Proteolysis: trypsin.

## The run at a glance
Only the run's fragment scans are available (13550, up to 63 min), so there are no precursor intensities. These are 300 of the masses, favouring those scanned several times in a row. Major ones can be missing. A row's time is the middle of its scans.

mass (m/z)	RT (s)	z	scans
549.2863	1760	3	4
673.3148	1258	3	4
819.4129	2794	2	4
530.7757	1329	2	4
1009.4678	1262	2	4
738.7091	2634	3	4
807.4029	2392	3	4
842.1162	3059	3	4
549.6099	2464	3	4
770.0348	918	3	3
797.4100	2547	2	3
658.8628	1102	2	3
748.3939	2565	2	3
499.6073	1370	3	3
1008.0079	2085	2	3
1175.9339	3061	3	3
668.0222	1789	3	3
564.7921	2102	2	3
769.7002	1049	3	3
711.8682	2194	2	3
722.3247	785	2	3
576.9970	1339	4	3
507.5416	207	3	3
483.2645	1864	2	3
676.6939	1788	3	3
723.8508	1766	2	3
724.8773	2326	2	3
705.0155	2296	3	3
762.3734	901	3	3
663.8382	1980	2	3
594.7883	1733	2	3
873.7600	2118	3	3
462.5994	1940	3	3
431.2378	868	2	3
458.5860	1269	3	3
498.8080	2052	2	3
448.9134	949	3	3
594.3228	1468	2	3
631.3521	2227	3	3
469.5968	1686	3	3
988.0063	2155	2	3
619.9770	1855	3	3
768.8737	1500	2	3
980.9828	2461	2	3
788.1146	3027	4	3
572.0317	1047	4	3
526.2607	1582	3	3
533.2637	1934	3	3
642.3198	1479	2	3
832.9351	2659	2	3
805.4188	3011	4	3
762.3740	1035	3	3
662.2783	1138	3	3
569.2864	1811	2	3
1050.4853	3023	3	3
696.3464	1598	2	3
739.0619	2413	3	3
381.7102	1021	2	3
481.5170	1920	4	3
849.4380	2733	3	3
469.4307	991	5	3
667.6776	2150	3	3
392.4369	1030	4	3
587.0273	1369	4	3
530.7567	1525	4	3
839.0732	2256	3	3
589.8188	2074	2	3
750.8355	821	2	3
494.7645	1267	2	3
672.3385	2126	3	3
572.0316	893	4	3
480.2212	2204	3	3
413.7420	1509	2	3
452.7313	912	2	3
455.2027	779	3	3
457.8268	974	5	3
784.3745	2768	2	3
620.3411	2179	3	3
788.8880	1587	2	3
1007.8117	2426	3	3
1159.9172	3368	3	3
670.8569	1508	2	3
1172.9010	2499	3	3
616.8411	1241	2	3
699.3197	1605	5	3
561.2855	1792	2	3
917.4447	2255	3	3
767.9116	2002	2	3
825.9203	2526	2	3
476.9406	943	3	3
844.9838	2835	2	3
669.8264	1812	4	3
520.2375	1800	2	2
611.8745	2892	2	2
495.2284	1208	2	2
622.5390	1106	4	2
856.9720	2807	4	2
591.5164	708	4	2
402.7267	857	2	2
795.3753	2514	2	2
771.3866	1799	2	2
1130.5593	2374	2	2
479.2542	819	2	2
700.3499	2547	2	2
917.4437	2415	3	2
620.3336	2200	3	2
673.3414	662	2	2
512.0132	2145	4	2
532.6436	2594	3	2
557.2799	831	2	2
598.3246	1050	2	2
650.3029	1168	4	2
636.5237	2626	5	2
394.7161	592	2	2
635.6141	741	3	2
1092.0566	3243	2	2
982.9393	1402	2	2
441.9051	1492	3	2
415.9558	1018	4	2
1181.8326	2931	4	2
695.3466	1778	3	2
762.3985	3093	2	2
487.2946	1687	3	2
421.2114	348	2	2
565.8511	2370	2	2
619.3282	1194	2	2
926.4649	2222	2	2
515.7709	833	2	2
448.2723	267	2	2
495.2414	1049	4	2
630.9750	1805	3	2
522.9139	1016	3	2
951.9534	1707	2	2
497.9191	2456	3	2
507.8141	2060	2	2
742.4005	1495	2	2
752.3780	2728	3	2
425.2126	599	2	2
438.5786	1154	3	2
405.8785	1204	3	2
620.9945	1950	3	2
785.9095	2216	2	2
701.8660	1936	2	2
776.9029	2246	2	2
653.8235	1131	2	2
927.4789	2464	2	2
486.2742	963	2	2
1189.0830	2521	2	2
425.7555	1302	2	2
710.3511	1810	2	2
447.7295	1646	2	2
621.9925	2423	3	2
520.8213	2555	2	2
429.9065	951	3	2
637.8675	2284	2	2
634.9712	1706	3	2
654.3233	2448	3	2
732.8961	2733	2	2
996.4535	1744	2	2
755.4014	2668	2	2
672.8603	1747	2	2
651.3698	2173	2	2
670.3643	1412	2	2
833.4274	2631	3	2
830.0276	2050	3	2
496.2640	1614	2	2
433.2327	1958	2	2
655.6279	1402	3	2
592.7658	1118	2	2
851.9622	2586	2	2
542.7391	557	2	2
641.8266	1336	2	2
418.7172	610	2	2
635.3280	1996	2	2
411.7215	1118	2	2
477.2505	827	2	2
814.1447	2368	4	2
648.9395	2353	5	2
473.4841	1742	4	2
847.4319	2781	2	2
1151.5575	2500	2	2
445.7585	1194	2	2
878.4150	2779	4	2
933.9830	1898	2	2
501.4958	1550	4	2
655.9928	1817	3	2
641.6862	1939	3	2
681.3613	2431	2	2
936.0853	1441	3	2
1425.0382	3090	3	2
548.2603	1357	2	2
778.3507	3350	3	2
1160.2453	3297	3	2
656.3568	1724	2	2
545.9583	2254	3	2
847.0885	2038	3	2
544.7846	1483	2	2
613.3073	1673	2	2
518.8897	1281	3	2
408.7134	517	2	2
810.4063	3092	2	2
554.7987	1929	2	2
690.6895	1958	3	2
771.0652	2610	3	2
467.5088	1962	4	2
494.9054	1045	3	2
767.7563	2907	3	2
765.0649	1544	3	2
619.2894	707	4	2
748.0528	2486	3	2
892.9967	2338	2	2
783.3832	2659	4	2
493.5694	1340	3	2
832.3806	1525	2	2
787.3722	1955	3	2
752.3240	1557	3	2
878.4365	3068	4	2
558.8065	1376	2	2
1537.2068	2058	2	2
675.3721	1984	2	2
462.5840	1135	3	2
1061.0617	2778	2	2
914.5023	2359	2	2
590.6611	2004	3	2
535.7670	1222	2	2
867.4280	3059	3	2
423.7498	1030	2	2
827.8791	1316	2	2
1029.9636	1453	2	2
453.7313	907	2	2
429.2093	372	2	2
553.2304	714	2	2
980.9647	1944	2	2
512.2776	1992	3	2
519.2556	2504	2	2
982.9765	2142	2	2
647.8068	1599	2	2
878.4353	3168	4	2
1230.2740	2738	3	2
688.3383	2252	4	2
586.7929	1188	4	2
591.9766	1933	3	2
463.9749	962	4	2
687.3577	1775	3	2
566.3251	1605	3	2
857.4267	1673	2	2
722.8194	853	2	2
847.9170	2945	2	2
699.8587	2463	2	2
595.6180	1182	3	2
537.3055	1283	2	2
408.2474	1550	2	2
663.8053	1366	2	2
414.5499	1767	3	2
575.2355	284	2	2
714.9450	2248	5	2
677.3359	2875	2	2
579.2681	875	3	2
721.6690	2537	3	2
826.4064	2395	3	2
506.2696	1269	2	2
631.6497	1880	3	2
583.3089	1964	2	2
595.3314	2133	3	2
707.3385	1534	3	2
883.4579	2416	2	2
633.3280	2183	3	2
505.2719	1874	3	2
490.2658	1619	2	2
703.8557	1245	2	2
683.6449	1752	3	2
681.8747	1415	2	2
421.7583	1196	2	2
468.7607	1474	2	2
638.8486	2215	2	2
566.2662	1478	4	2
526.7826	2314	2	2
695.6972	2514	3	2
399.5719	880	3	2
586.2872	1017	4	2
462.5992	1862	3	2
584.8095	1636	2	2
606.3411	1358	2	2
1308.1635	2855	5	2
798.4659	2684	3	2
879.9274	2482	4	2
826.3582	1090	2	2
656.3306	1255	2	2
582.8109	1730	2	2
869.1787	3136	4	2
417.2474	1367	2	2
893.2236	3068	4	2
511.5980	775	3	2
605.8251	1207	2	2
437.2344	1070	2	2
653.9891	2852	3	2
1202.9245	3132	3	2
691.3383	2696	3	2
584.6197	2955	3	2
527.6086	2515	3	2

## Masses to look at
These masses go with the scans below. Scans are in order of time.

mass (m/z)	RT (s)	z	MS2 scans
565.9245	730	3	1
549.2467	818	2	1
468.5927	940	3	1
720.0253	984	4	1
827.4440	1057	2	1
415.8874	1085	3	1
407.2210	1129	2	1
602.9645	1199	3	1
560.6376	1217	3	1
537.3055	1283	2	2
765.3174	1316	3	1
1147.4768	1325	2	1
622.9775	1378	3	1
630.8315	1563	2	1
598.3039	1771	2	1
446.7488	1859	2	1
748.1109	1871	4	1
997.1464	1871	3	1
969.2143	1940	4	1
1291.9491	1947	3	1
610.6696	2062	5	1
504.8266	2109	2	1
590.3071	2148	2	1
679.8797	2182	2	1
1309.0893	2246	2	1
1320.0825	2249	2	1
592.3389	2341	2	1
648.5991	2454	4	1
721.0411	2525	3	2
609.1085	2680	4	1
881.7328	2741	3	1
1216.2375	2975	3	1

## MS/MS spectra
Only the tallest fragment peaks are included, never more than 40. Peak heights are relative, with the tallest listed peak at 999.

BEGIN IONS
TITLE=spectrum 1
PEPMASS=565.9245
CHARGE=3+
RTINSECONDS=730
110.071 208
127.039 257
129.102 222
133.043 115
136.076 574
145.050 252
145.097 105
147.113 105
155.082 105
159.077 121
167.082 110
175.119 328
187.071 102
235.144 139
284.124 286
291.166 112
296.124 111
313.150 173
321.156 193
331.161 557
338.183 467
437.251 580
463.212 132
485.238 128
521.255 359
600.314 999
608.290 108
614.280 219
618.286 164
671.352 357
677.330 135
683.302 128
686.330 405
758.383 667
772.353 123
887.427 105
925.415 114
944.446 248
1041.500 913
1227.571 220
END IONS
Assigned peaks: none
Possible peptides: not identified

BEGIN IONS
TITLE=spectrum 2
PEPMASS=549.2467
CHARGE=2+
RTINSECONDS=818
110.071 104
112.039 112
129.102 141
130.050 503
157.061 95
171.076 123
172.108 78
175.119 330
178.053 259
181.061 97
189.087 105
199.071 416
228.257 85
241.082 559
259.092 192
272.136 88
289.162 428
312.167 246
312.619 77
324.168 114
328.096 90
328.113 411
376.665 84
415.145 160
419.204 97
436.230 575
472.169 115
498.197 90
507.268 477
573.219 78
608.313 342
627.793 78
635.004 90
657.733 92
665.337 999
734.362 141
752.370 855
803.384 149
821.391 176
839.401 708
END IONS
Assigned peaks: 175.119 y1 +R; 289.162 y3 +GG; 436.230 y4 +F; 507.268 y5 +A; 608.313 y6 +T; 665.337 y7 +G; 752.370 y8 +S; 839.401 y9 +S; 130.050 b1 +[Acetyl]-S; 259.092 b2 +E; 272.136 y3-NH3; 419.204 y4-NH3; 324.168 y7-H2O 2+; 734.362 y8-H2O; 821.391 y9-H2O; 241.082 b2-H2O; 328.113 b3-H2O; 415.145 b4-H2O; 472.169 b5-H2O; 573.219 b6-H2O
Possible peptides:
1. [Acetyl]-SESSGTAFGGR - 0.99

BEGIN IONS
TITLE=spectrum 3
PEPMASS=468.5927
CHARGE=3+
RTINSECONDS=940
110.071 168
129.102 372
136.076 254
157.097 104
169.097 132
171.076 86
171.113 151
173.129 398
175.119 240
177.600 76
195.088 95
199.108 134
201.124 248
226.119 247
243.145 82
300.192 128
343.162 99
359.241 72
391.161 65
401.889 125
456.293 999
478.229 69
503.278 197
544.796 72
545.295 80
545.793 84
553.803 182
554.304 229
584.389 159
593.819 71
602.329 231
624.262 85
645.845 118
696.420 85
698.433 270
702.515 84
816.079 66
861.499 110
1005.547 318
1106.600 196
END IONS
Assigned peaks: 175.119 y1 +R; 359.241 y3 +AL; 456.293 y4 +P; 584.389 y5 +K; 698.433 y6 +N; 861.499 y7 +Y; 1005.547 y9 +GS; 503.278 y9 2+; 1106.600 y10 +T; 553.803 y10 2+; 602.329 y11 2+ +P; 401.889 y11 3+; 645.845 y12 2+ +S; 201.124 b2 +IS; 544.796 y10-H2O 2+; 545.295 y10-NH3 2+; 593.819 y11-NH3 2+; 173.129 a2; 169.097 int PA; 171.113 int PT-CO; 199.108 int PT; 243.145 int NK; 343.162 int SPTG; 136.076 immonium Y; 545.793 y10-NH3 2+ isotope; 554.304 y10 2+ isotope
Possible peptides:
1. ISPTGSYNKPALR - 0.99

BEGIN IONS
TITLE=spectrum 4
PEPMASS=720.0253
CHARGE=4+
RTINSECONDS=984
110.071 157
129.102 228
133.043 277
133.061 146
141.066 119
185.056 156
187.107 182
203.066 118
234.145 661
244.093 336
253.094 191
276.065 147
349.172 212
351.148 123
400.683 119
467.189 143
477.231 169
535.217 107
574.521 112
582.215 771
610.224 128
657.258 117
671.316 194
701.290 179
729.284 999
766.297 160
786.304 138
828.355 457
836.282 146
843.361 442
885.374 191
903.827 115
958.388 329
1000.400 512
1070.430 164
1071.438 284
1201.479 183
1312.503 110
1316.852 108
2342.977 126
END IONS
Assigned peaks: 234.145 y2 +SK; 349.172 y3 +D; 477.231 y4 +Q; 671.316 y6 +GH; 843.361 y8 +GD; 958.388 y9 +D; 1201.479 y11 +DQ; 766.297 y14 2+ +SDQ; 903.827 y16 2+ +C[Carbamidomethyl]D; 467.189 b4; 582.215 b5 +D; 729.284 b6 +F; 828.355 b7 +V; 885.374 b8 +G; 1000.400 b9 +D; 1071.438 b10 +A; 129.102 y1-H2O; 535.217 y10-NH3 2+; 1312.503 y12-NH3; 187.107 a2; 701.290 a6; 185.056 int DS-H2O; 203.066 int DS; 244.093 int DQ; 253.094 int DH; 276.065 int C[Carbamidomethyl]D; 110.071 immonium H; 133.043 immonium C(cam)
Possible peptides:
1. DVDHDFVGDAC[Carbamidomethyl]DSDQDQDGDGHQDSK - 0.99

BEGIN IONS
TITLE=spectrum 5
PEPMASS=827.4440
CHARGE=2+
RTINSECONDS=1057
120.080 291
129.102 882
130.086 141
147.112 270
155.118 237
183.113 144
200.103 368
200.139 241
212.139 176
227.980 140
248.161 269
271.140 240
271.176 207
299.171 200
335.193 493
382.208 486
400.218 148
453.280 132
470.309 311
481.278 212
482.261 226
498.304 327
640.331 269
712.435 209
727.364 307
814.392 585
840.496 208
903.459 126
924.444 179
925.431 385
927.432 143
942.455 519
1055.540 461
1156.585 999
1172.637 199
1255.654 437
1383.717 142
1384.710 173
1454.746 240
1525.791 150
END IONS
Assigned peaks: 147.112 y1 +K; 248.161 y2 +T; 335.193 y3 +S; 482.261 y4 +F; 640.331 y6 +GT; 727.364 y7 +S; 814.392 y8 +S; 942.455 y9 +Q; 1055.540 y10 +I; 1156.585 y11 +T; 1255.654 y12 +V; 1383.717 y13 +Q; 1454.746 y14 +A; 1525.791 y15 +A; 200.139 b2 +KA; 271.176 b3 +A; 498.304 b5 +QV; 712.435 b7 +TI; 840.496 b8 +Q; 1172.637 b12; 129.102 y1-H2O; 130.086 y1-NH3; 924.444 y9-H2O; 925.431 y9-NH3; 183.113 b2-NH3; 382.208 b4-NH3; 481.278 b5-NH3; 470.309 a5; 200.103 int AQ; 271.140 int AAQ; 299.171 int AQV; 400.218 int AQVT; 120.080 immonium F; 1384.710 y13 isotope
Possible peptides:
1. KAAQVTIQSSGTFSTK - 0.99

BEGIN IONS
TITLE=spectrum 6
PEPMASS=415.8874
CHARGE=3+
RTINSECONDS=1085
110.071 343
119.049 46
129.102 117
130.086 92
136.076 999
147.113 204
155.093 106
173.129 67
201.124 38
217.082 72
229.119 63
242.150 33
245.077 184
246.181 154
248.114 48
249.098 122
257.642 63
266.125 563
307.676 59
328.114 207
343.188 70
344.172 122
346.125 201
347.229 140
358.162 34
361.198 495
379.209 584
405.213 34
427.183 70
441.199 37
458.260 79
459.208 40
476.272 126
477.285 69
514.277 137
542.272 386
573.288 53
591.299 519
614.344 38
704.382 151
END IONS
Assigned peaks: 147.113 y1 +K; 246.181 y2 +V; 347.229 y3 +T; 476.272 y4 +E; 591.299 y5 +D; 704.382 y6 +I; 266.125 b2 +HQ; 379.209 b3 +L; 542.272 b4 +Y; 129.102 y1-H2O; 130.086 y1-NH3; 458.260 y4-H2O; 573.288 y5-H2O; 248.114 b2-H2O; 249.098 b2-NH3; 361.198 b3-H2O; 514.277 a4; 173.129 int TV-CO; 201.124 int TV; 217.082 int DE-CO; 229.119 int ID; 242.150 int QL; 245.077 int DE; 328.114 int DET-H2O; 346.125 int DET; 358.162 int IDE; 405.213 int QLY; 459.208 int IDET; 110.071 immonium H; 136.076 immonium Y
Possible peptides:
1. HQLYIDETVK - 0.99

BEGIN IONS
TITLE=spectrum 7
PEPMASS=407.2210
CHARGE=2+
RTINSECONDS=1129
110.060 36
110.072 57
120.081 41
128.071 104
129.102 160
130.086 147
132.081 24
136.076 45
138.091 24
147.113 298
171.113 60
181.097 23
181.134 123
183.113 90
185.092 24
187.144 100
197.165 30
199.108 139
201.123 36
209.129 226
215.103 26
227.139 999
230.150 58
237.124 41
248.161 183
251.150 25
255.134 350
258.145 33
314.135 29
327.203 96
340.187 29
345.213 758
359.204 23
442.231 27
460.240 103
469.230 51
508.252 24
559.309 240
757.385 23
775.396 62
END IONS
Assigned peaks: 147.113 y1 +K; 248.161 y2 +T; 345.213 y3 +P; 460.240 y4 +D; 559.309 y5 +V; 255.134 b2 +[Delta:H(2)C(2)]-EV; 469.230 b4 +VD; 129.102 y1-H2O; 130.086 y1-NH3; 230.150 y2-H2O; 327.203 y3-H2O; 442.231 y4-H2O; 237.124 b2-H2O; 128.071 a1; 227.139 a2; 171.113 int PT-CO; 181.097 int PT-H2O; 199.108 int PT; 215.103 int VD; 314.135 int DPT
Possible peptides:
1. [Delta:H(2)C(2)]-EVVDPTK - 0.85

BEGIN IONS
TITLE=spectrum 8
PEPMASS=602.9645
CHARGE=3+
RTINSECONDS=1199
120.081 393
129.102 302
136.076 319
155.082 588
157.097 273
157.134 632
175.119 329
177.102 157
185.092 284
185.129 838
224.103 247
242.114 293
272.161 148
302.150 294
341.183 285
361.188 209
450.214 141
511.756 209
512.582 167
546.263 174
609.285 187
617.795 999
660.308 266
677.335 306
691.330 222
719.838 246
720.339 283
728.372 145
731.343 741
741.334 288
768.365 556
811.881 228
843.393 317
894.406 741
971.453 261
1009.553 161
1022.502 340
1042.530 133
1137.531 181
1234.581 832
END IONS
Assigned peaks: 175.119 y1 +R; 546.263 y4 +NQE; 660.308 y5 +N; 731.343 y6 +A; 894.406 y7 +Y; 1022.502 y8 +K; 511.756 y8 2+; 1137.531 y9 +D; 1234.581 y10 +P; 617.795 y10 2+; 691.330 y11 2+ +F; 719.838 y12 2+ +G; 768.365 y13 2+ +P; 512.582 y13 3+; 811.881 y14 2+ +S; 185.129 b2 +LA; 272.161 b3 +S; 609.285 y10-NH3 2+; 157.134 a2; 155.082 int PG; 157.097 int SP-CO; 185.092 int SP; 224.103 int SPG-H2O; 242.114 int SPG; 302.150 int PGF; 341.183 int PDK; 120.081 immonium F; 136.076 immonium Y; 720.339 y12 2+ isotope
Possible peptides:
1. LASPGFPDKYANNQER - 0.99

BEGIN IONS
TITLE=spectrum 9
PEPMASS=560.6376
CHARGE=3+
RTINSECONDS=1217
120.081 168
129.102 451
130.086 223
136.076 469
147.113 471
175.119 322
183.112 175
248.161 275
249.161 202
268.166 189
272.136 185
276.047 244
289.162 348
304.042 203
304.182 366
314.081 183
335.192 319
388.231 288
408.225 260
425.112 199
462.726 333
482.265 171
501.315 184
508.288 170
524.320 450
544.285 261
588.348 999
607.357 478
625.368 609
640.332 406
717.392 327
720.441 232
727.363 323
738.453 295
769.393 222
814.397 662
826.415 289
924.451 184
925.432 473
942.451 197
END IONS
Compared with scan 5, the neutral mass is about 26.02 Da heavier. Shared peaks include scan 5's y1, y2, y3, y4, y6, y7, y8 and y9. Moved by the same mass: that scan's b5 to 524.320, b7 to 738.453.
Assigned peaks: 147.113 y1 +K; 248.161 y2 +T; 335.192 y3 +S; 482.265 y4 +F; 640.332 y6 +GT; 727.363 y7 +S; 814.397 y8 +S; 942.451 y9 +Q; 524.320 b5; 625.368 b6 +T; 738.453 b7 +I; 129.102 y1-H2O; 130.086 y1-NH3; 924.451 y9-H2O; 925.432 y9-NH3; 462.726 y9-H2O 2+; 408.225 b4-NH3; 607.357 b6-H2O; 304.182 b6-H2O 2+; 720.441 b7-H2O; 120.081 immonium F
Possible peptides:
1. [Delta:H(2)C(2)]-KAAQVTIQSSGTFSTK - 0.75

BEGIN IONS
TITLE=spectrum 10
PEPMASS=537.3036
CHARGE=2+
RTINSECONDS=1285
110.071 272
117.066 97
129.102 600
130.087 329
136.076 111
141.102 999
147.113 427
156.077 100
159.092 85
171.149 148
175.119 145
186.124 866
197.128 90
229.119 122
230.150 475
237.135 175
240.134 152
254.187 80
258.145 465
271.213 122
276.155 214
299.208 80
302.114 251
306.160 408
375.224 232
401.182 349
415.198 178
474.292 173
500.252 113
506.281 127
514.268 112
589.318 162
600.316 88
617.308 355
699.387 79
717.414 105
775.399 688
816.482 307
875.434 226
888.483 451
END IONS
Assigned peaks: 147.113 y1 +K; 276.155 y2 +E; 375.224 y3 +V; 474.292 y4 +V; 589.318 y5 +D; 775.399 y6 +W; 888.483 y7 +I; 186.124 b1 +[Carbamidomethyl]-K; 299.208 b2 +I; 600.316 b4 +WD; 699.387 b5 +V; 129.102 y1-H2O; 130.087 y1-NH3; 258.145 y2-H2O; 271.213 a2; 229.119 int VE; 302.114 int WD; 401.182 int WDV; 415.198 int IWD; 500.252 int WDVV; 514.268 int IWDV; 159.092 immonium W
Possible peptides:
1. [Carbamidomethyl]-KIWDVVEK - 0.75
2. K[Carbamidomethyl]IWDVVEK - 0.15
Too few site-determining ions to place the modification firmly.

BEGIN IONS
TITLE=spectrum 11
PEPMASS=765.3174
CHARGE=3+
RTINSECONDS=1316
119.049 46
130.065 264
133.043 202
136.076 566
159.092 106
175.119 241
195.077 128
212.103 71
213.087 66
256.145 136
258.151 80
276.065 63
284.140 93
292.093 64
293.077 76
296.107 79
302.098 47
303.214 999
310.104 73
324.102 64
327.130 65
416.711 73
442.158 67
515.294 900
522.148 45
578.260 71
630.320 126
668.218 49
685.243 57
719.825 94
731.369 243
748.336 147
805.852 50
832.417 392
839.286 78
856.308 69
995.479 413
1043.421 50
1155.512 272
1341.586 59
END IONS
Assigned peaks: 175.119 y1 +R; 303.214 y2 +K; 515.294 y4 +PD; 258.151 y4 2+; 630.320 y5 +D; 731.369 y6 +T; 832.417 y7 +T; 416.711 y7 2+; 995.479 y8 +Y; 1155.512 y9 +C[Carbamidomethyl]; 578.260 y9 2+; 1341.586 y10 +W; 719.825 y11 2+ +P; 748.336 y12 2+ +G; 212.103 b2 +NP; 327.130 b3 +D; 685.243 b6 +NDE; 856.308 b8 +NG; 195.077 b2-NH3; 310.104 b3-NH3; 668.218 b6-NH3; 839.286 b8-NH3; 213.087 int PD; 256.145 int PW-CO; 284.140 int PW; 296.107 int C[Carbamidomethyl]Y-CO; 324.102 int C[Carbamidomethyl]Y; 442.158 int PDND; 133.043 immonium C(cam); 136.076 immonium Y; 159.092 immonium W
Possible peptides:
1. NPDNDENGPWC[Carbamidomethyl]YTTDPDKR - 0.99

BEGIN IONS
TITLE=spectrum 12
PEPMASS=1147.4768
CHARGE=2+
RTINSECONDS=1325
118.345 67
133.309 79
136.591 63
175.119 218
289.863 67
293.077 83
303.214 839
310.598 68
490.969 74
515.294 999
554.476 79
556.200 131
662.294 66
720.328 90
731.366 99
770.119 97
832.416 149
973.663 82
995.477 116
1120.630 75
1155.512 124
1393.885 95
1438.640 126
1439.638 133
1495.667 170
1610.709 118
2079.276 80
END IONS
Same neutral mass as scan 11, at another charge and at about the same time. The peaks in common include that scan's y1, y2, y4, y6, y7, y8 and y9.
Assigned peaks: 175.119 y1 +R; 303.214 y2 +K; 515.294 y4 +PD; 731.366 y6 +TD; 832.416 y7 +T; 995.477 y8 +Y; 1155.512 y9 +C[Carbamidomethyl]; 1438.640 y11 +PW; 1495.667 y12 +G; 556.200 b5; 662.294 y10-H2O 2+; 1439.638 y11 isotope
Possible peptides:
1. NPDNDENGPWC[Carbamidomethyl]YTTDPDKR - 0.99

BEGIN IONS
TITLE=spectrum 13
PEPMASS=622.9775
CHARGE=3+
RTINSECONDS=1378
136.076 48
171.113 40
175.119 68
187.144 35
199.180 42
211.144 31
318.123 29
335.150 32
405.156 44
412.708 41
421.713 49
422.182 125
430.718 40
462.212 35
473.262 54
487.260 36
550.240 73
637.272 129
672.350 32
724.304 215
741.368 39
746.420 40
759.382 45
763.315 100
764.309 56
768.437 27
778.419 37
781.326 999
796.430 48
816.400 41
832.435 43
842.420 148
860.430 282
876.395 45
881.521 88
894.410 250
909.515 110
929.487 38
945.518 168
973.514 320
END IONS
Assigned peaks: 175.119 y1 +R; 335.150 y2 +C[Carbamidomethyl]; 422.182 y3 +S; 550.240 y4 +Q; 637.272 y5 +S; 724.304 y6 +S; 781.326 y7 +G; 894.410 y8 +I; 462.212 b4; 672.350 b6 +PL; 759.382 b7 +S; 860.430 b8 +T; 430.718 b8 2+; 973.514 b9 +L; 487.260 b9 2+; 318.123 y2-NH3; 405.156 y3-NH3; 763.315 y7-H2O; 876.395 y8-H2O; 741.368 b7-H2O; 796.430 b8-CH4SO; 842.420 b8-H2O; 421.713 b8-H2O 2+; 909.515 b9-CH4SO; 832.435 a8; 945.518 a9; 171.113 int IG; 211.144 int PL
Possible peptides:
1. GM[Oxidation]TRPLSTLIGSSQSC[Carbamidomethyl]R - 0.99

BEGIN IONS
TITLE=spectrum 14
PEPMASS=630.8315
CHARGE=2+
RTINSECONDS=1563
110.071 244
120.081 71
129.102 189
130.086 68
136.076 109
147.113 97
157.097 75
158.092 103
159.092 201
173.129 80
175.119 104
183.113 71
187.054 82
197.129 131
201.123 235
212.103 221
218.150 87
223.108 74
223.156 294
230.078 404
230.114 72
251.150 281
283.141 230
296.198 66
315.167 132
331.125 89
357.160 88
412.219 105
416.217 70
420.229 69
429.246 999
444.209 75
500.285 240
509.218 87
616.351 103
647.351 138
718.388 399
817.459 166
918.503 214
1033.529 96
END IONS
Assigned peaks: 147.113 y1 +K; 218.150 y2 +A; 429.246 y4 +PN; 500.285 y5 +A; 647.351 y6 +F; 718.388 y7 +A; 817.459 y8 +V; 918.503 y9 +T; 230.078 b3 +GGD; 444.209 b5 +IT; 129.102 y1-H2O; 130.086 y1-NH3; 201.123 y2-NH3; 315.167 y3-NH3; 412.219 y4-NH3; 416.217 a5; 212.103 int PN; 283.141 int APN; 120.081 immonium F
Possible peptides:
1. GGDITVAFAPNAK - 0.99

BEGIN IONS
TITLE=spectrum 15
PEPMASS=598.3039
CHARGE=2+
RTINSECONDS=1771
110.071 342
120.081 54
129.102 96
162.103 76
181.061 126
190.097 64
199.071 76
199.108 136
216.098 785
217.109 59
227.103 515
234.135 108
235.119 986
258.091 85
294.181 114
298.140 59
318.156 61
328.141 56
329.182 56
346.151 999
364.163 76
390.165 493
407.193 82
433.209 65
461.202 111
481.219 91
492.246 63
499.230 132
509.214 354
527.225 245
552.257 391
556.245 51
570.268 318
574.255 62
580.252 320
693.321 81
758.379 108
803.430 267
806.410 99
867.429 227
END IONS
Assigned peaks: 294.181 y2 +FK; 556.245 y4 +M[Oxidation]D; 867.429 y7 +PTI; 216.098 b2 +SQ; 329.182 b3 +L; 129.102 y1-H2O; 492.246 y4-CH4SO; 803.430 y7-CH4SO; 199.071 b2-NH3; 120.081 immonium F
Possible peptides:
1. SQLPTIM[Oxidation]DFK - 0.90

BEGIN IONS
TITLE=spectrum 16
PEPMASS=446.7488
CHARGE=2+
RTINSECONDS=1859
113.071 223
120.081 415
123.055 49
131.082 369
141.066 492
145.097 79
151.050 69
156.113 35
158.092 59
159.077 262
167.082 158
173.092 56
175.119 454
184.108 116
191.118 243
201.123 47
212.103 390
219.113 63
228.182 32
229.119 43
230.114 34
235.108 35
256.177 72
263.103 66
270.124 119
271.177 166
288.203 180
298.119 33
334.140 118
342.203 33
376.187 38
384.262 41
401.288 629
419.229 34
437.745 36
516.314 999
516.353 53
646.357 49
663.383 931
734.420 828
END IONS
Assigned peaks: 175.119 y1 +R; 288.203 y2 +L; 401.288 y3 +I; 516.314 y4 +D; 663.383 y5 +F; 734.420 y6 +A; 159.077 b2 +GT; 230.114 b3 +A; 158.092 y1-NH3; 271.177 y2-NH3; 384.262 y3-NH3; 646.357 y5-NH3; 141.066 b2-H2O; 212.103 b3-H2O; 131.082 a2; 437.745 precursor-H2O 2+; 145.097 int TA-CO; 173.092 int TA; 191.118 int AF-CO; 201.123 int DI-CO; 219.113 int AF; 229.119 int DI; 235.108 int FD-CO; 263.103 int FD; 334.140 int AFD; 342.203 int DIL; 376.187 int FDI; 120.081 immonium F
Possible peptides:
1. GTAFDILR - 0.99

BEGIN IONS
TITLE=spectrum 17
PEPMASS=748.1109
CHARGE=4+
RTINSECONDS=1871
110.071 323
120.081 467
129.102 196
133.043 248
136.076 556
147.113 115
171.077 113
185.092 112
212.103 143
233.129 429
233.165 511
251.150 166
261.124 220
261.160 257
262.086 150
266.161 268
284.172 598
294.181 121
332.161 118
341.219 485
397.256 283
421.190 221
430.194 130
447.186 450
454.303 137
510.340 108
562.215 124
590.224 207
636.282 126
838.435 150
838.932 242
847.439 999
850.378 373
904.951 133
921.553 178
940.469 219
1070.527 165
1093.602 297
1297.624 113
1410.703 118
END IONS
Assigned peaks: 147.113 y1 +K; 284.172 y2 +H; 397.256 y3 +I; 510.340 y4 +I; 921.553 y9; 1093.602 y11 +GD; 847.439 y16 2+; 904.951 y17 2+ +D; 940.469 y18 2+ +A; 1070.527 y20 2+ +PY; 261.160 b2 +FL; 421.190 b3 +C[Carbamidomethyl]; 636.282 b6 +TGG; 850.378 b8 +VD; 129.102 y1-H2O; 266.161 y2-H2O; 838.435 y16-H2O 2+; 838.932 y16-NH3 2+; 233.165 a2; 212.103 int PN; 233.129 int PY-CO; 251.150 int IH; 261.124 int PY; 262.086 int C[Carbamidomethyl]T; 332.161 int PYA; 447.186 int DPYA; 110.071 immonium H; 120.081 immonium F; 133.043 immonium C(cam); 136.076 immonium Y
Possible peptides:
1. FLC[Carbamidomethyl]TGGVDPYADPNTC[Carbamidomethyl]KGDSGGPLIIHK - 0.90

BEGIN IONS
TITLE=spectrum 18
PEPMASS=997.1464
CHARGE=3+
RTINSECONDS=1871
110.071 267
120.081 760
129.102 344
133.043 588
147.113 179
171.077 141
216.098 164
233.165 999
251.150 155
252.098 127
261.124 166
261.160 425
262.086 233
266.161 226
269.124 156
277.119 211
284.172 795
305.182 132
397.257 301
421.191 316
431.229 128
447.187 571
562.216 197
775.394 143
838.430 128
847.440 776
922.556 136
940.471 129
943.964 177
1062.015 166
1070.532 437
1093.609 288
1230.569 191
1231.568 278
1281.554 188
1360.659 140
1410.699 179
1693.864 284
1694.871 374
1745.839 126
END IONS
The same neutral mass as scan 17, in a different charge state and at about the same time. Shared peaks include that scan's b3, y1, y2, y3, y11, y16 2+, y18 2+ and y20 2+.
Assigned peaks: 147.113 y1 +K; 284.172 y2 +H; 397.257 y3 +I; 1093.609 y11; 1693.864 y16; 847.440 y16 2+; 940.471 y18 2+ +AD; 1070.532 y20 2+ +PY; 261.160 b2 +FL; 421.191 b3 +C[Carbamidomethyl]; 129.102 y1-H2O; 266.161 y2-H2O; 838.430 y16-H2O 2+; 1062.015 y20-NH3 2+; 233.165 a2; 216.098 int NT; 251.150 int IH; 261.124 int PY; 262.086 int C[Carbamidomethyl]T; 447.187 int DPYA; 110.071 immonium H; 120.081 immonium F; 133.043 immonium C(cam); 1694.871 y16 isotope
Possible peptides:
1. FLC[Carbamidomethyl]TGGVDPYADPNTC[Carbamidomethyl]KGDSGGPLIIHK - 0.90

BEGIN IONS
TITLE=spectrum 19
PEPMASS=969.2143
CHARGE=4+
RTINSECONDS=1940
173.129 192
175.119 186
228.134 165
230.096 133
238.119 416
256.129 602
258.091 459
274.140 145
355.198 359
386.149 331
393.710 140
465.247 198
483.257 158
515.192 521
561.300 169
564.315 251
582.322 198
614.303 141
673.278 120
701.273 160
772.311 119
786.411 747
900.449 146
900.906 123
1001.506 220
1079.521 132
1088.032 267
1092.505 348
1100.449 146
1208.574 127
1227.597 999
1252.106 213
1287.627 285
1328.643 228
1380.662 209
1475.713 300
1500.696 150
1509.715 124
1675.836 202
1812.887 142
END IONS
Assigned peaks: 175.119 y1 +R; 561.300 y5; 786.411 y7 +PQ; 393.710 y7 2+; 900.449 y8 +N; 1001.506 y9 +T; 1227.597 y11 +PE; 614.303 y11 2+; 1328.643 y12 +T; 1475.713 y13 +F; 1675.836 y15 +SI; 1812.887 y16 +H; 1088.032 y19 2+ +PHQ; 1252.106 y22 2+ +AQE; 1287.627 y23 2+ +A; 1380.662 y24 2+ +W; 274.140 b3 +ATT; 1079.521 y19-NH3 2+; 1500.696 y26-NH3 2+; 256.129 b3-H2O; 355.198 b4-H2O; 483.257 b6-H2O; 582.322 b7-H2O; 228.134 int VAG; 230.096 int PC[Carbamidomethyl]-CO; 258.091 int PC[Carbamidomethyl]; 386.149 int PC[Carbamidomethyl]Q; 515.192 int PC[Carbamidomethyl]QE; 701.273 int PC[Carbamidomethyl]QEW; 772.311 int PC[Carbamidomethyl]QEWA
Possible peptides:
1. ATTVAGVPC[Carbamidomethyl]QEWAAQEPHQHSIFTPETNPQSGLER - 0.90

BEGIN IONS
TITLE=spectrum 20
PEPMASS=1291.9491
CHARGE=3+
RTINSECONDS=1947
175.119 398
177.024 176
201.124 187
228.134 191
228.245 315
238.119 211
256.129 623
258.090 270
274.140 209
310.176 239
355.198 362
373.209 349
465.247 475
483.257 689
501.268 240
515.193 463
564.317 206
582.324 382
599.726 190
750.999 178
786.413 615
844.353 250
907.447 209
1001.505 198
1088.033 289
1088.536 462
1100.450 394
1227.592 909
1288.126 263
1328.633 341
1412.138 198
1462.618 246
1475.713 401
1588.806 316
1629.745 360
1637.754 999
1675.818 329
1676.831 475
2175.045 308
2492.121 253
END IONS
Same neutral mass as scan 19, at another charge and at about the same time. Shared peaks include that scan's y1, y7, y9, y11, y12, y13, y15 and y19 2+.
Assigned peaks: 175.119 y1 +R; 786.413 y7; 1001.505 y9 +TN; 1227.592 y11 +PE; 1328.633 y12 +T; 1475.713 y13 +F; 1588.806 y14 +I; 1675.818 y15 +S; 2175.045 y19; 1088.033 y19 2+; 1637.754 y28 2+; 274.140 b3 +ATT; 373.209 b4 +V; 501.268 b6 +AG; 256.129 b3-H2O; 355.198 b4-H2O; 483.257 b6-H2O; 582.324 b7-H2O; 201.124 int TV; 228.134 int VAG; 258.090 int PC[Carbamidomethyl]; 515.193 int PC[Carbamidomethyl]QE; 1088.536 y19 2+ isotope; 1676.831 y15 isotope
Possible peptides:
1. ATTVAGVPC[Carbamidomethyl]QEWAAQEPHQHSIFTPETNPQSGLER - 0.90

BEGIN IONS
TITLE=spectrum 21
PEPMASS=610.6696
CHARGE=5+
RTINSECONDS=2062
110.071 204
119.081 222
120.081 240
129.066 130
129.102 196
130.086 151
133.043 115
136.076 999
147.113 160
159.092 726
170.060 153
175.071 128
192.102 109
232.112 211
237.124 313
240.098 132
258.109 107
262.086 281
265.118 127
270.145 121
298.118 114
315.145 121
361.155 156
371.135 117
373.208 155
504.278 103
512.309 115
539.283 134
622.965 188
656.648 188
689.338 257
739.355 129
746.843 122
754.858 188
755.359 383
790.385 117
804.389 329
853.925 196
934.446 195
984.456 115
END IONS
Assigned peaks: 147.113 y1 +K; 539.283 y4 +YTQ; 270.145 y4 2+; 790.385 y6 +NH; 689.338 y11 2+; 754.858 y12 2+ +M; 804.389 y13 2+ +V; 853.925 y14 2+ +V; 622.965 y15 3+ +C[Carbamidomethyl]; 984.456 y16 2+ +T; 656.648 y16 3+; 129.102 y1-H2O; 130.086 y1-NH3; 371.135 b3-H2O; 175.071 a2; 361.155 a3; 237.124 int TY-CO; 240.098 int QE-H2O; 258.109 int QE; 262.086 int TC[Carbamidomethyl]; 265.118 int TY; 315.145 int WQ; 110.071 immonium H; 133.043 immonium C(cam); 136.076 immonium Y; 159.092 immonium W
Possible peptides:
1. N[Deamidated]SWQEGDTYTC[Carbamidomethyl]VVMHEALHNHYTQK - 0.85

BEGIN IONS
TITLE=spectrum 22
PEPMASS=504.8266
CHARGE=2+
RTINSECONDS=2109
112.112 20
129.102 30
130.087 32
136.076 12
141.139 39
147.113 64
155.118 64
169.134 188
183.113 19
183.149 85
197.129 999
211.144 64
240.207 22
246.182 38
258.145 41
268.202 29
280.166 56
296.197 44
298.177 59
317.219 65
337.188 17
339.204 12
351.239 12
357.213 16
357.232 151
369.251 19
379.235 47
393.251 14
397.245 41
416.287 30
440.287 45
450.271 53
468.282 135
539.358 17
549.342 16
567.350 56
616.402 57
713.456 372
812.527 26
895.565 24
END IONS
Assigned peaks: 147.113 y1 +K; 246.182 y2 +V; 317.219 y3 +A; 416.287 y4 +V; 616.402 y6 +LS; 713.456 y7 +P; 357.232 y7 2+; 812.527 y8 +V; 197.129 b2 +[Delta:H(2)C(2)]-IG; 296.197 b3 +V; 393.251 b4 +P; 129.102 y1-H2O; 130.087 y1-NH3; 112.112 a1; 169.134 a2; 268.202 a3; 183.149 int PL-CO; 211.144 int PL; 258.145 int SVA; 280.166 int PLS-H2O; 298.177 int PLS; 357.213 int SVAV; 397.245 int VPLS; 468.282 int PLSVA; 567.350 int PLSVAV
Possible peptides:
1. [Delta:H(2)C(2)]-IGVPLSVAVK - 0.75

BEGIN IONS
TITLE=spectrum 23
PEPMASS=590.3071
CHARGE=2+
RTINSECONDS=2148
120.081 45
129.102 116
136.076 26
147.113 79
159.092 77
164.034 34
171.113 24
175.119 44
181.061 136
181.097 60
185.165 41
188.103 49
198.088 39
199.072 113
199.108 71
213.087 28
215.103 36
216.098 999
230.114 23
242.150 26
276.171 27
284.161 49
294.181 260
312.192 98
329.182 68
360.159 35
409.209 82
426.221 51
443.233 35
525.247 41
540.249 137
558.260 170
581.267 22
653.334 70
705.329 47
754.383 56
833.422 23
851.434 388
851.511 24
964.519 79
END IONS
Relative to scan 15, the neutral mass is about 15.99 Da lighter. Recurring here: scan 15's b2, b3 and y2. Moved by the same mass: that scan's y4 to 540.249, y7 to 851.434.
Assigned peaks: 147.113 y1 +K; 294.181 y2 +F; 409.209 y3 +D; 540.249 y4 +M; 653.334 y5 +I; 754.383 y6 +T; 851.434 y7 +P; 426.221 y7 2+; 964.519 y8 +L; 216.098 b2 +SQ; 329.182 b3 +L; 129.102 y1-H2O; 276.171 y2-H2O; 833.422 y7-H2O; 198.088 b2-H2O; 199.072 b2-NH3; 188.103 a2; 171.113 int PT-CO; 181.097 int PT-H2O; 199.108 int PT; 242.150 int QL; 312.192 int LPT; 360.159 int IMD; 443.233 int PTIM; 558.260 int PTIMD; 705.329 int PTIMDF; 120.081 immonium F
Possible peptides:
1. SQLPTIMDFK - 0.99

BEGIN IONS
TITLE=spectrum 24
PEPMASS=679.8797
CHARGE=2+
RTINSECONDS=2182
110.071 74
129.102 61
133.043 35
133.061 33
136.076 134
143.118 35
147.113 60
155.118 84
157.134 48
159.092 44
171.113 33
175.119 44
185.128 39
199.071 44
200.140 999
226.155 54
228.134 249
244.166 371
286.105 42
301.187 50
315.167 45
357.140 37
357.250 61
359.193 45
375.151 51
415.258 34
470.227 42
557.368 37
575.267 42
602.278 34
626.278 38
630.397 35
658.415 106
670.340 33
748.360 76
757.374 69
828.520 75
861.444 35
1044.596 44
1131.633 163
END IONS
Assigned peaks: 147.113 y1 +K; 244.166 y2 +P; 357.250 y3 +L; 557.368 y5 +SL; 658.415 y6 +T; 828.520 y8 +AV; 1044.596 y10 +SE; 1131.633 y11 +S; 228.134 b2 +[Carbamidomethyl]-GL; 315.167 b3 +S; 602.278 b6 +SEA; 129.102 y1-H2O; 226.155 y2-H2O; 200.140 a2; 143.118 int AV-CO; 171.113 int AV; 359.193 int AVTS; 375.151 int SSEA; 415.258 int TSLL
Possible peptides:
1. [Carbamidomethyl]-GLSSEAVTSLLPK - 0.70

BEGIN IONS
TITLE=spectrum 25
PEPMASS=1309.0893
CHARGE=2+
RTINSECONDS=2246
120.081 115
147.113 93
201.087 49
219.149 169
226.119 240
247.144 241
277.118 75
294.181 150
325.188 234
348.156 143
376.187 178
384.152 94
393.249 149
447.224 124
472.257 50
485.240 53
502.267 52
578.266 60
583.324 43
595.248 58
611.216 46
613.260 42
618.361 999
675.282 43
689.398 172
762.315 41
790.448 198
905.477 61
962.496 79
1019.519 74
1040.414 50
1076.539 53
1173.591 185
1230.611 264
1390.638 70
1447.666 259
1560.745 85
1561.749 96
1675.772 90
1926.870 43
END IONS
Assigned peaks: 147.113 y1 +K; 294.181 y2 +F; 393.249 y3 +V; 618.361 y5 +PQ; 689.398 y6 +A; 790.448 y7 +T; 905.477 y8 +D; 962.496 y9 +G; 1019.519 y10 +G; 1076.539 y11 +G; 1173.591 y12 +P; 1230.611 y13 +G; 1390.638 y14 +C[Carbamidomethyl]; 1447.666 y15 +G; 1560.745 y16 +L; 1675.772 y17 +D; 247.144 b2 +VF; 376.187 b3 +E; 447.224 b4 +A; 578.266 b5 +M; 675.282 b6-NH3; 762.315 b7-NH3; 1040.414 b9-NH3; 219.149 a2; 201.087 int EA; 226.119 int PQ; 277.118 int FE; 325.188 int PQV; 348.156 int FEA; 384.152 int PGGGD; 472.257 int PQVF; 120.081 immonium F; 1561.749 y16 isotope
Possible peptides:
1. VFEAMNSYDLGC[Carbamidomethyl]GPGGGDTAPQVFK - 0.99

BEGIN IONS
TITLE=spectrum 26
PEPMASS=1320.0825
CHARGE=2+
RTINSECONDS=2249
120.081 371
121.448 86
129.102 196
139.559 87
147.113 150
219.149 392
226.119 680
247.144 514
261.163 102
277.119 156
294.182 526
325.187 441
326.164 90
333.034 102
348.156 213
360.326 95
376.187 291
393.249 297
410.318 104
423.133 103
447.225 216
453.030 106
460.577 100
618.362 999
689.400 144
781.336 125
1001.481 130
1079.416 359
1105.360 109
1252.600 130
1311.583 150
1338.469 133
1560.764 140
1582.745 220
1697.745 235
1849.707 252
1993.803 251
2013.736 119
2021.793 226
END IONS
Compared with scan 25, the neutral mass is about 21.99 Da heavier. Shared peaks include that scan's b2, b3, b4, y1, y2, y3, y5 and y6. Moved by the same mass: that scan's y13 to 1252.600, y16 to 1582.745, y17 to 1697.745.
Assigned peaks: 147.113 y1 +K; 294.182 y2 +F; 393.249 y3 +V; 618.362 y5 +PQ; 689.400 y6 +A; 1252.600 y13; 1582.745 y16 +LGC[Carbamidomethyl]; 1697.745 y17 +D; 247.144 b2 +VF; 376.187 b3 +E; 447.225 b4 +A; 1849.707 b18; 2021.793 b20 +TA; 129.102 y1-H2O; 219.149 a2; 1993.803 a20; 1311.583 precursor-NH3 2+; 226.119 int PQ; 277.119 int FE; 325.187 int PQV; 348.156 int FEA; 120.081 immonium F
Possible peptides:
1. VFEAMNSYDLGC[Carbamidomethyl]GPGGGDTAPQVFK and a sodium ion in place of a proton (+21.982 Da), position not fixed by the fragments - 0.90

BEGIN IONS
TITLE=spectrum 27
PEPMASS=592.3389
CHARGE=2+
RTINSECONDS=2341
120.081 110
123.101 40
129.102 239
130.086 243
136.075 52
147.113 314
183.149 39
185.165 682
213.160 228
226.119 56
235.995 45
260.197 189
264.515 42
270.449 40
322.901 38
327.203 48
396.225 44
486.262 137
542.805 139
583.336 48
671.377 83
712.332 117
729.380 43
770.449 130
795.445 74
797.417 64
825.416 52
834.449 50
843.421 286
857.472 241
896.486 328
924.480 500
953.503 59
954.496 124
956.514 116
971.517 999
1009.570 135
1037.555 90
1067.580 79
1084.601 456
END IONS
Assigned peaks: 147.113 y1 +K; 260.197 y2 +L; 671.377 y5 +LFE[Cation:Na]; 770.449 y6 +V; 857.472 y7 +S; 971.517 y8 +N; 486.262 y8 2+; 1084.601 y9 +L; 542.805 y9 2+; 213.160 b2 +VL; 327.203 b3 +N; 924.480 b8; 1037.555 b9 +L; 129.102 y1-H2O; 130.086 y1-NH3; 953.503 y8-H2O; 954.496 y8-NH3; 1067.580 y9-NH3; 396.225 b4-H2O; 185.165 a2; 896.486 a8; 1009.570 a9; 583.336 precursor-H2O 2+; 120.081 immonium F
Possible peptides:
1. VLNSVLFELK plus a sodium ion in place of a proton (+21.982 Da), site not determined - 0.90

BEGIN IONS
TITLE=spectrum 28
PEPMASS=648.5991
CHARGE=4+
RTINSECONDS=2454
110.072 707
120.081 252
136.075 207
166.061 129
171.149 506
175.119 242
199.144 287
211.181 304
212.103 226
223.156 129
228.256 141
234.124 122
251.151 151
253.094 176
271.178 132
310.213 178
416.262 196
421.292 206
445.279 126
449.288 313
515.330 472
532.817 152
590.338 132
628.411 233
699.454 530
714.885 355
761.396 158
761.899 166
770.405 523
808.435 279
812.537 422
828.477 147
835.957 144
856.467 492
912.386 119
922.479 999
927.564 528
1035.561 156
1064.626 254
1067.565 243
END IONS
Assigned peaks: 175.119 y1 +R; 416.262 y3 +QL; 515.330 y4 +V; 628.411 y5 +L; 699.454 y6 +A; 812.537 y7 +I; 927.564 y8 +D; 1064.626 y9 +H; 532.817 y9 2+; 714.885 y12 2+ +SYN; 199.144 b2 +VV; 449.288 b4 +LH; 808.435 b7 +PDF; 922.479 b8 +N; 1035.561 b9 +I; 271.178 y2-NH3; 770.405 y13-NH3 2+; 171.149 a2; 421.292 a4; 223.156 int LH-CO; 251.151 int LH; 253.094 int HD; 110.072 immonium H; 120.081 immonium F; 136.075 immonium Y
Possible peptides:
1. VVLHPDFNIQSYNHDIALVQLR - 0.99

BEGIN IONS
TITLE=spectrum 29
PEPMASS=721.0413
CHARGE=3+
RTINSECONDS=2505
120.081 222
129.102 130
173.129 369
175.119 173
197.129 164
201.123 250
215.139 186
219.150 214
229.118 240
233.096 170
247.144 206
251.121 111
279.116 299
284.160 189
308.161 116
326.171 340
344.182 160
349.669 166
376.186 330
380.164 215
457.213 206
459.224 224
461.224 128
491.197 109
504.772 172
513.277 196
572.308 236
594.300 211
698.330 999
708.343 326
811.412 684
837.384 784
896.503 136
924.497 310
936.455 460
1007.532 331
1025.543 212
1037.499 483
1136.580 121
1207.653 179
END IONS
Assigned peaks: 175.119 y1 +R; 594.300 y5; 708.343 y6 +N; 837.384 y7 +E; 936.455 y8 +V; 1037.499 y9 +T; 1136.580 y10 +V; 698.330 b6; 349.669 b6 2+; 811.412 b7 +I; 924.497 b8 +L; 1025.543 b9 +T; 513.277 b9 2+; 1007.532 b9-H2O; 1207.653 b11-H2O; 896.503 a8; 173.129 int TV-CO; 197.129 int LT-H2O; 201.123 int TV; 215.139 int LT; 229.118 int DI; 120.081 immonium F
Possible peptides:
1. [Delta:H(2)C(2)]-MRPATDILTVTVENSQGFR - 0.65

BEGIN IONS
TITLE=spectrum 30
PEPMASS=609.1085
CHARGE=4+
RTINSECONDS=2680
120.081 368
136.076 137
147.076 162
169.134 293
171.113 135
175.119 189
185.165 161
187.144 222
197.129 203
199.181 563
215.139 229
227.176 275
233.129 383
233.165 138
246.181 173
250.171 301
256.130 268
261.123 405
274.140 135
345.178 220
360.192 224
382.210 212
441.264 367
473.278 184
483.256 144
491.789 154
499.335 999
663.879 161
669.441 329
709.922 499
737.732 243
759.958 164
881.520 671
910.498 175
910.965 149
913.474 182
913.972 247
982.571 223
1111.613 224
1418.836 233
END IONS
Assigned peaks: 246.181 y2 +VK; 910.498 y8; 441.264 y11 3+ +LK[Carbamidomethyl]I; 1418.836 y12 +P; 709.922 y12 2+; 274.140 b3 +SSV; 345.178 b4 +A; 256.130 b3-H2O; 147.076 a2; 360.192 int VPY; 473.278 int PYVI; 136.076 immonium Y
Possible peptides:
1. SSVAVPYVIVPLK[Carbamidomethyl]IGLHEVEVK - 0.20
2. SSVAVPYVIVPLKIGLH[Carbamidomethyl]EVEVK - 0.10
Too few site-determining ions to place the modification firmly.

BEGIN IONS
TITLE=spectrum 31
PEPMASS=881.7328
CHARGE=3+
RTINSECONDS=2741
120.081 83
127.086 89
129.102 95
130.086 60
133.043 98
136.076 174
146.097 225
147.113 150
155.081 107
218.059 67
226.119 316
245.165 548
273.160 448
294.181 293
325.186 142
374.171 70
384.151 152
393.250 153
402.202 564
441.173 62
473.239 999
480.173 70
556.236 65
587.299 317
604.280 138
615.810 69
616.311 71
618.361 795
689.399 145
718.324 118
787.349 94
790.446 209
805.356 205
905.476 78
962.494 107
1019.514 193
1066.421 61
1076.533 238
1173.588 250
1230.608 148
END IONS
Compared with scan 25, this peptide measures about 26.01 Da heavier. The peaks in common include that scan's y6, y7, y8, y9, y10, y11, y12 and y13. Shifted by that mass: that scan's b2 to 273.160, b3 to 402.202, b4 to 473.239, b5 to 604.280.
Assigned peaks: 147.113 y1 +K; 294.181 y2 +F; 393.250 y3 +V; 618.361 y5 +PQ; 689.399 y6 +A; 790.446 y7 +T; 905.476 y8 +D; 962.494 y9 +G; 1019.514 y10 +G; 1076.533 y11 +G; 1173.588 y12 +P; 587.299 y12 2+; 1230.608 y13 +G; 615.810 y13 2+; 273.160 b2 +[Delta:H(2)C(2)]-VF; 402.202 b3 +E; 473.239 b4 +A; 604.280 b5 +M; 718.324 b6 +N; 805.356 b7 +S; 129.102 y1-H2O; 130.086 y1-NH3; 787.349 b7-H2O; 1066.421 b9-NH3; 245.165 a2; 127.086 int GP-CO; 155.081 int GP; 218.059 int GC[Carbamidomethyl]; 226.119 int PQ; 325.186 int PQV; 384.151 int PGGGD; 480.173 int NSYD; 120.081 immonium F; 133.043 immonium C(cam); 136.076 immonium Y; 616.311 y13 2+ isotope
Possible peptides:
1. [Delta:H(2)C(2)]-VFEAMNSYDLGC[Carbamidomethyl]GPGGGDTAPQVFK - 0.90

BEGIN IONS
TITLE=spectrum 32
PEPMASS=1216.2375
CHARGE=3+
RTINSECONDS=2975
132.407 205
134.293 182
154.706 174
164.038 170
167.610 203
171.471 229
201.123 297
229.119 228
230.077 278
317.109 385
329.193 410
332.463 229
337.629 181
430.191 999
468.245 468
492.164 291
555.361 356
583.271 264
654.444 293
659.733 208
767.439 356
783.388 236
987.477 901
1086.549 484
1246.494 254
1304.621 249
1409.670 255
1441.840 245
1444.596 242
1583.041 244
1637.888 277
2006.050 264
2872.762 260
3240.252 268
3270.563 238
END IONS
Assigned peaks: 468.245 y4; 583.271 y5 +D; 783.388 y7 +SL; 987.477 y9 +GF; 1086.549 y10 +V; 201.123 b2 +LS; 430.191 b4 +ND; 317.109 int SND
Possible peptides:
1. LSNDIM[Oxidation]GSYDEMKLDYTNNLNIVGFSLDFSSK - 0.35
2. LSNDIMGSYDEM[Oxidation]KLDYTNNLNIVGFSLDFSSK - 0.25
Too few site-determining ions to place the modification firmly.
Likely also present: VEYELSEEGDEPQYLDLPSTATSVNIPDLLPGR (3+), giving 229.119 b2; 329.193 y3; 555.361 y5; 767.439 y7; 1637.888 y16

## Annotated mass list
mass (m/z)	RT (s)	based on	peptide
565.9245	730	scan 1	unknown
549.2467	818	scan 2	[Acetyl]-SESSGTAFGGR
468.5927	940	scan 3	ISPTGSYNKPALR
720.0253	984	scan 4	DVDHDFVGDAC[Carbamidomethyl]DSDQDQDGDGHQDSK
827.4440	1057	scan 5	KAAQVTIQSSGTFSTK
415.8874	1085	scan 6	HQLYIDETVK
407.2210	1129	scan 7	[Delta:H(2)C(2)]-EVVDPTK
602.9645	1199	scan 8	LASPGFPDKYANNQER
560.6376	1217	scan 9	[Delta:H(2)C(2)]-KAAQVTIQSSGTFSTK (uncertain)
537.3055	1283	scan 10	[Carbamidomethyl]-KIWDVVEK (site uncertain)
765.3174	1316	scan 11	NPDNDENGPWC[Carbamidomethyl]YTTDPDKR
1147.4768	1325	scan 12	NPDNDENGPWC[Carbamidomethyl]YTTDPDKR
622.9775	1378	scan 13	GM[Oxidation]TRPLSTLIGSSQSC[Carbamidomethyl]R
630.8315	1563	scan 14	GGDITVAFAPNAK
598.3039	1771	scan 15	SQLPTIM[Oxidation]DFK
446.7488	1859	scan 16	GTAFDILR
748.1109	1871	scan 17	FLC[Carbamidomethyl]TGGVDPYADPNTC[Carbamidomethyl]KGDSGGPLIIHK
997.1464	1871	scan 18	FLC[Carbamidomethyl]TGGVDPYADPNTC[Carbamidomethyl]KGDSGGPLIIHK
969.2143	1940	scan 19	ATTVAGVPC[Carbamidomethyl]QEWAAQEPHQHSIFTPETNPQSGLER
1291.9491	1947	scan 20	ATTVAGVPC[Carbamidomethyl]QEWAAQEPHQHSIFTPETNPQSGLER
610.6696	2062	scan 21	N[Deamidated]SWQEGDTYTC[Carbamidomethyl]VVMHEALHNHYTQK
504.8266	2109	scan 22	[Delta:H(2)C(2)]-IGVPLSVAVK (uncertain)
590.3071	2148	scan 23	SQLPTIMDFK
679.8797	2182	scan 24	[Carbamidomethyl]-GLSSEAVTSLLPK (uncertain)
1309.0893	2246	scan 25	VFEAMNSYDLGC[Carbamidomethyl]GPGGGDTAPQVFK
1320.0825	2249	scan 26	VFEAMNSYDLGC[Carbamidomethyl]GPGGGDTAPQVFK and a sodium ion in place of a proton (+21.982 Da), position not fixed by the fragments
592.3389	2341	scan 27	VLNSVLFELK and a sodium ion in place of a proton (+21.982 Da), position not fixed by the fragments
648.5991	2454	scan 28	VVLHPDFNIQSYNHDIALVQLR
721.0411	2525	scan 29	[Delta:H(2)C(2)]-MRPATDILTVTVENSQGFR (uncertain)
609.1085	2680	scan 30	SSVAVPYVIVPLK[Carbamidomethyl]IGLHEVEVK (only a guess)
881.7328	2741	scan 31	[Delta:H(2)C(2)]-VFEAMNSYDLGC[Carbamidomethyl]GPGGGDTAPQVFK
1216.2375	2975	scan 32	LSNDIM[Oxidation]GSYDEMKLDYTNNLNIVGFSLDFSSK (only a guess)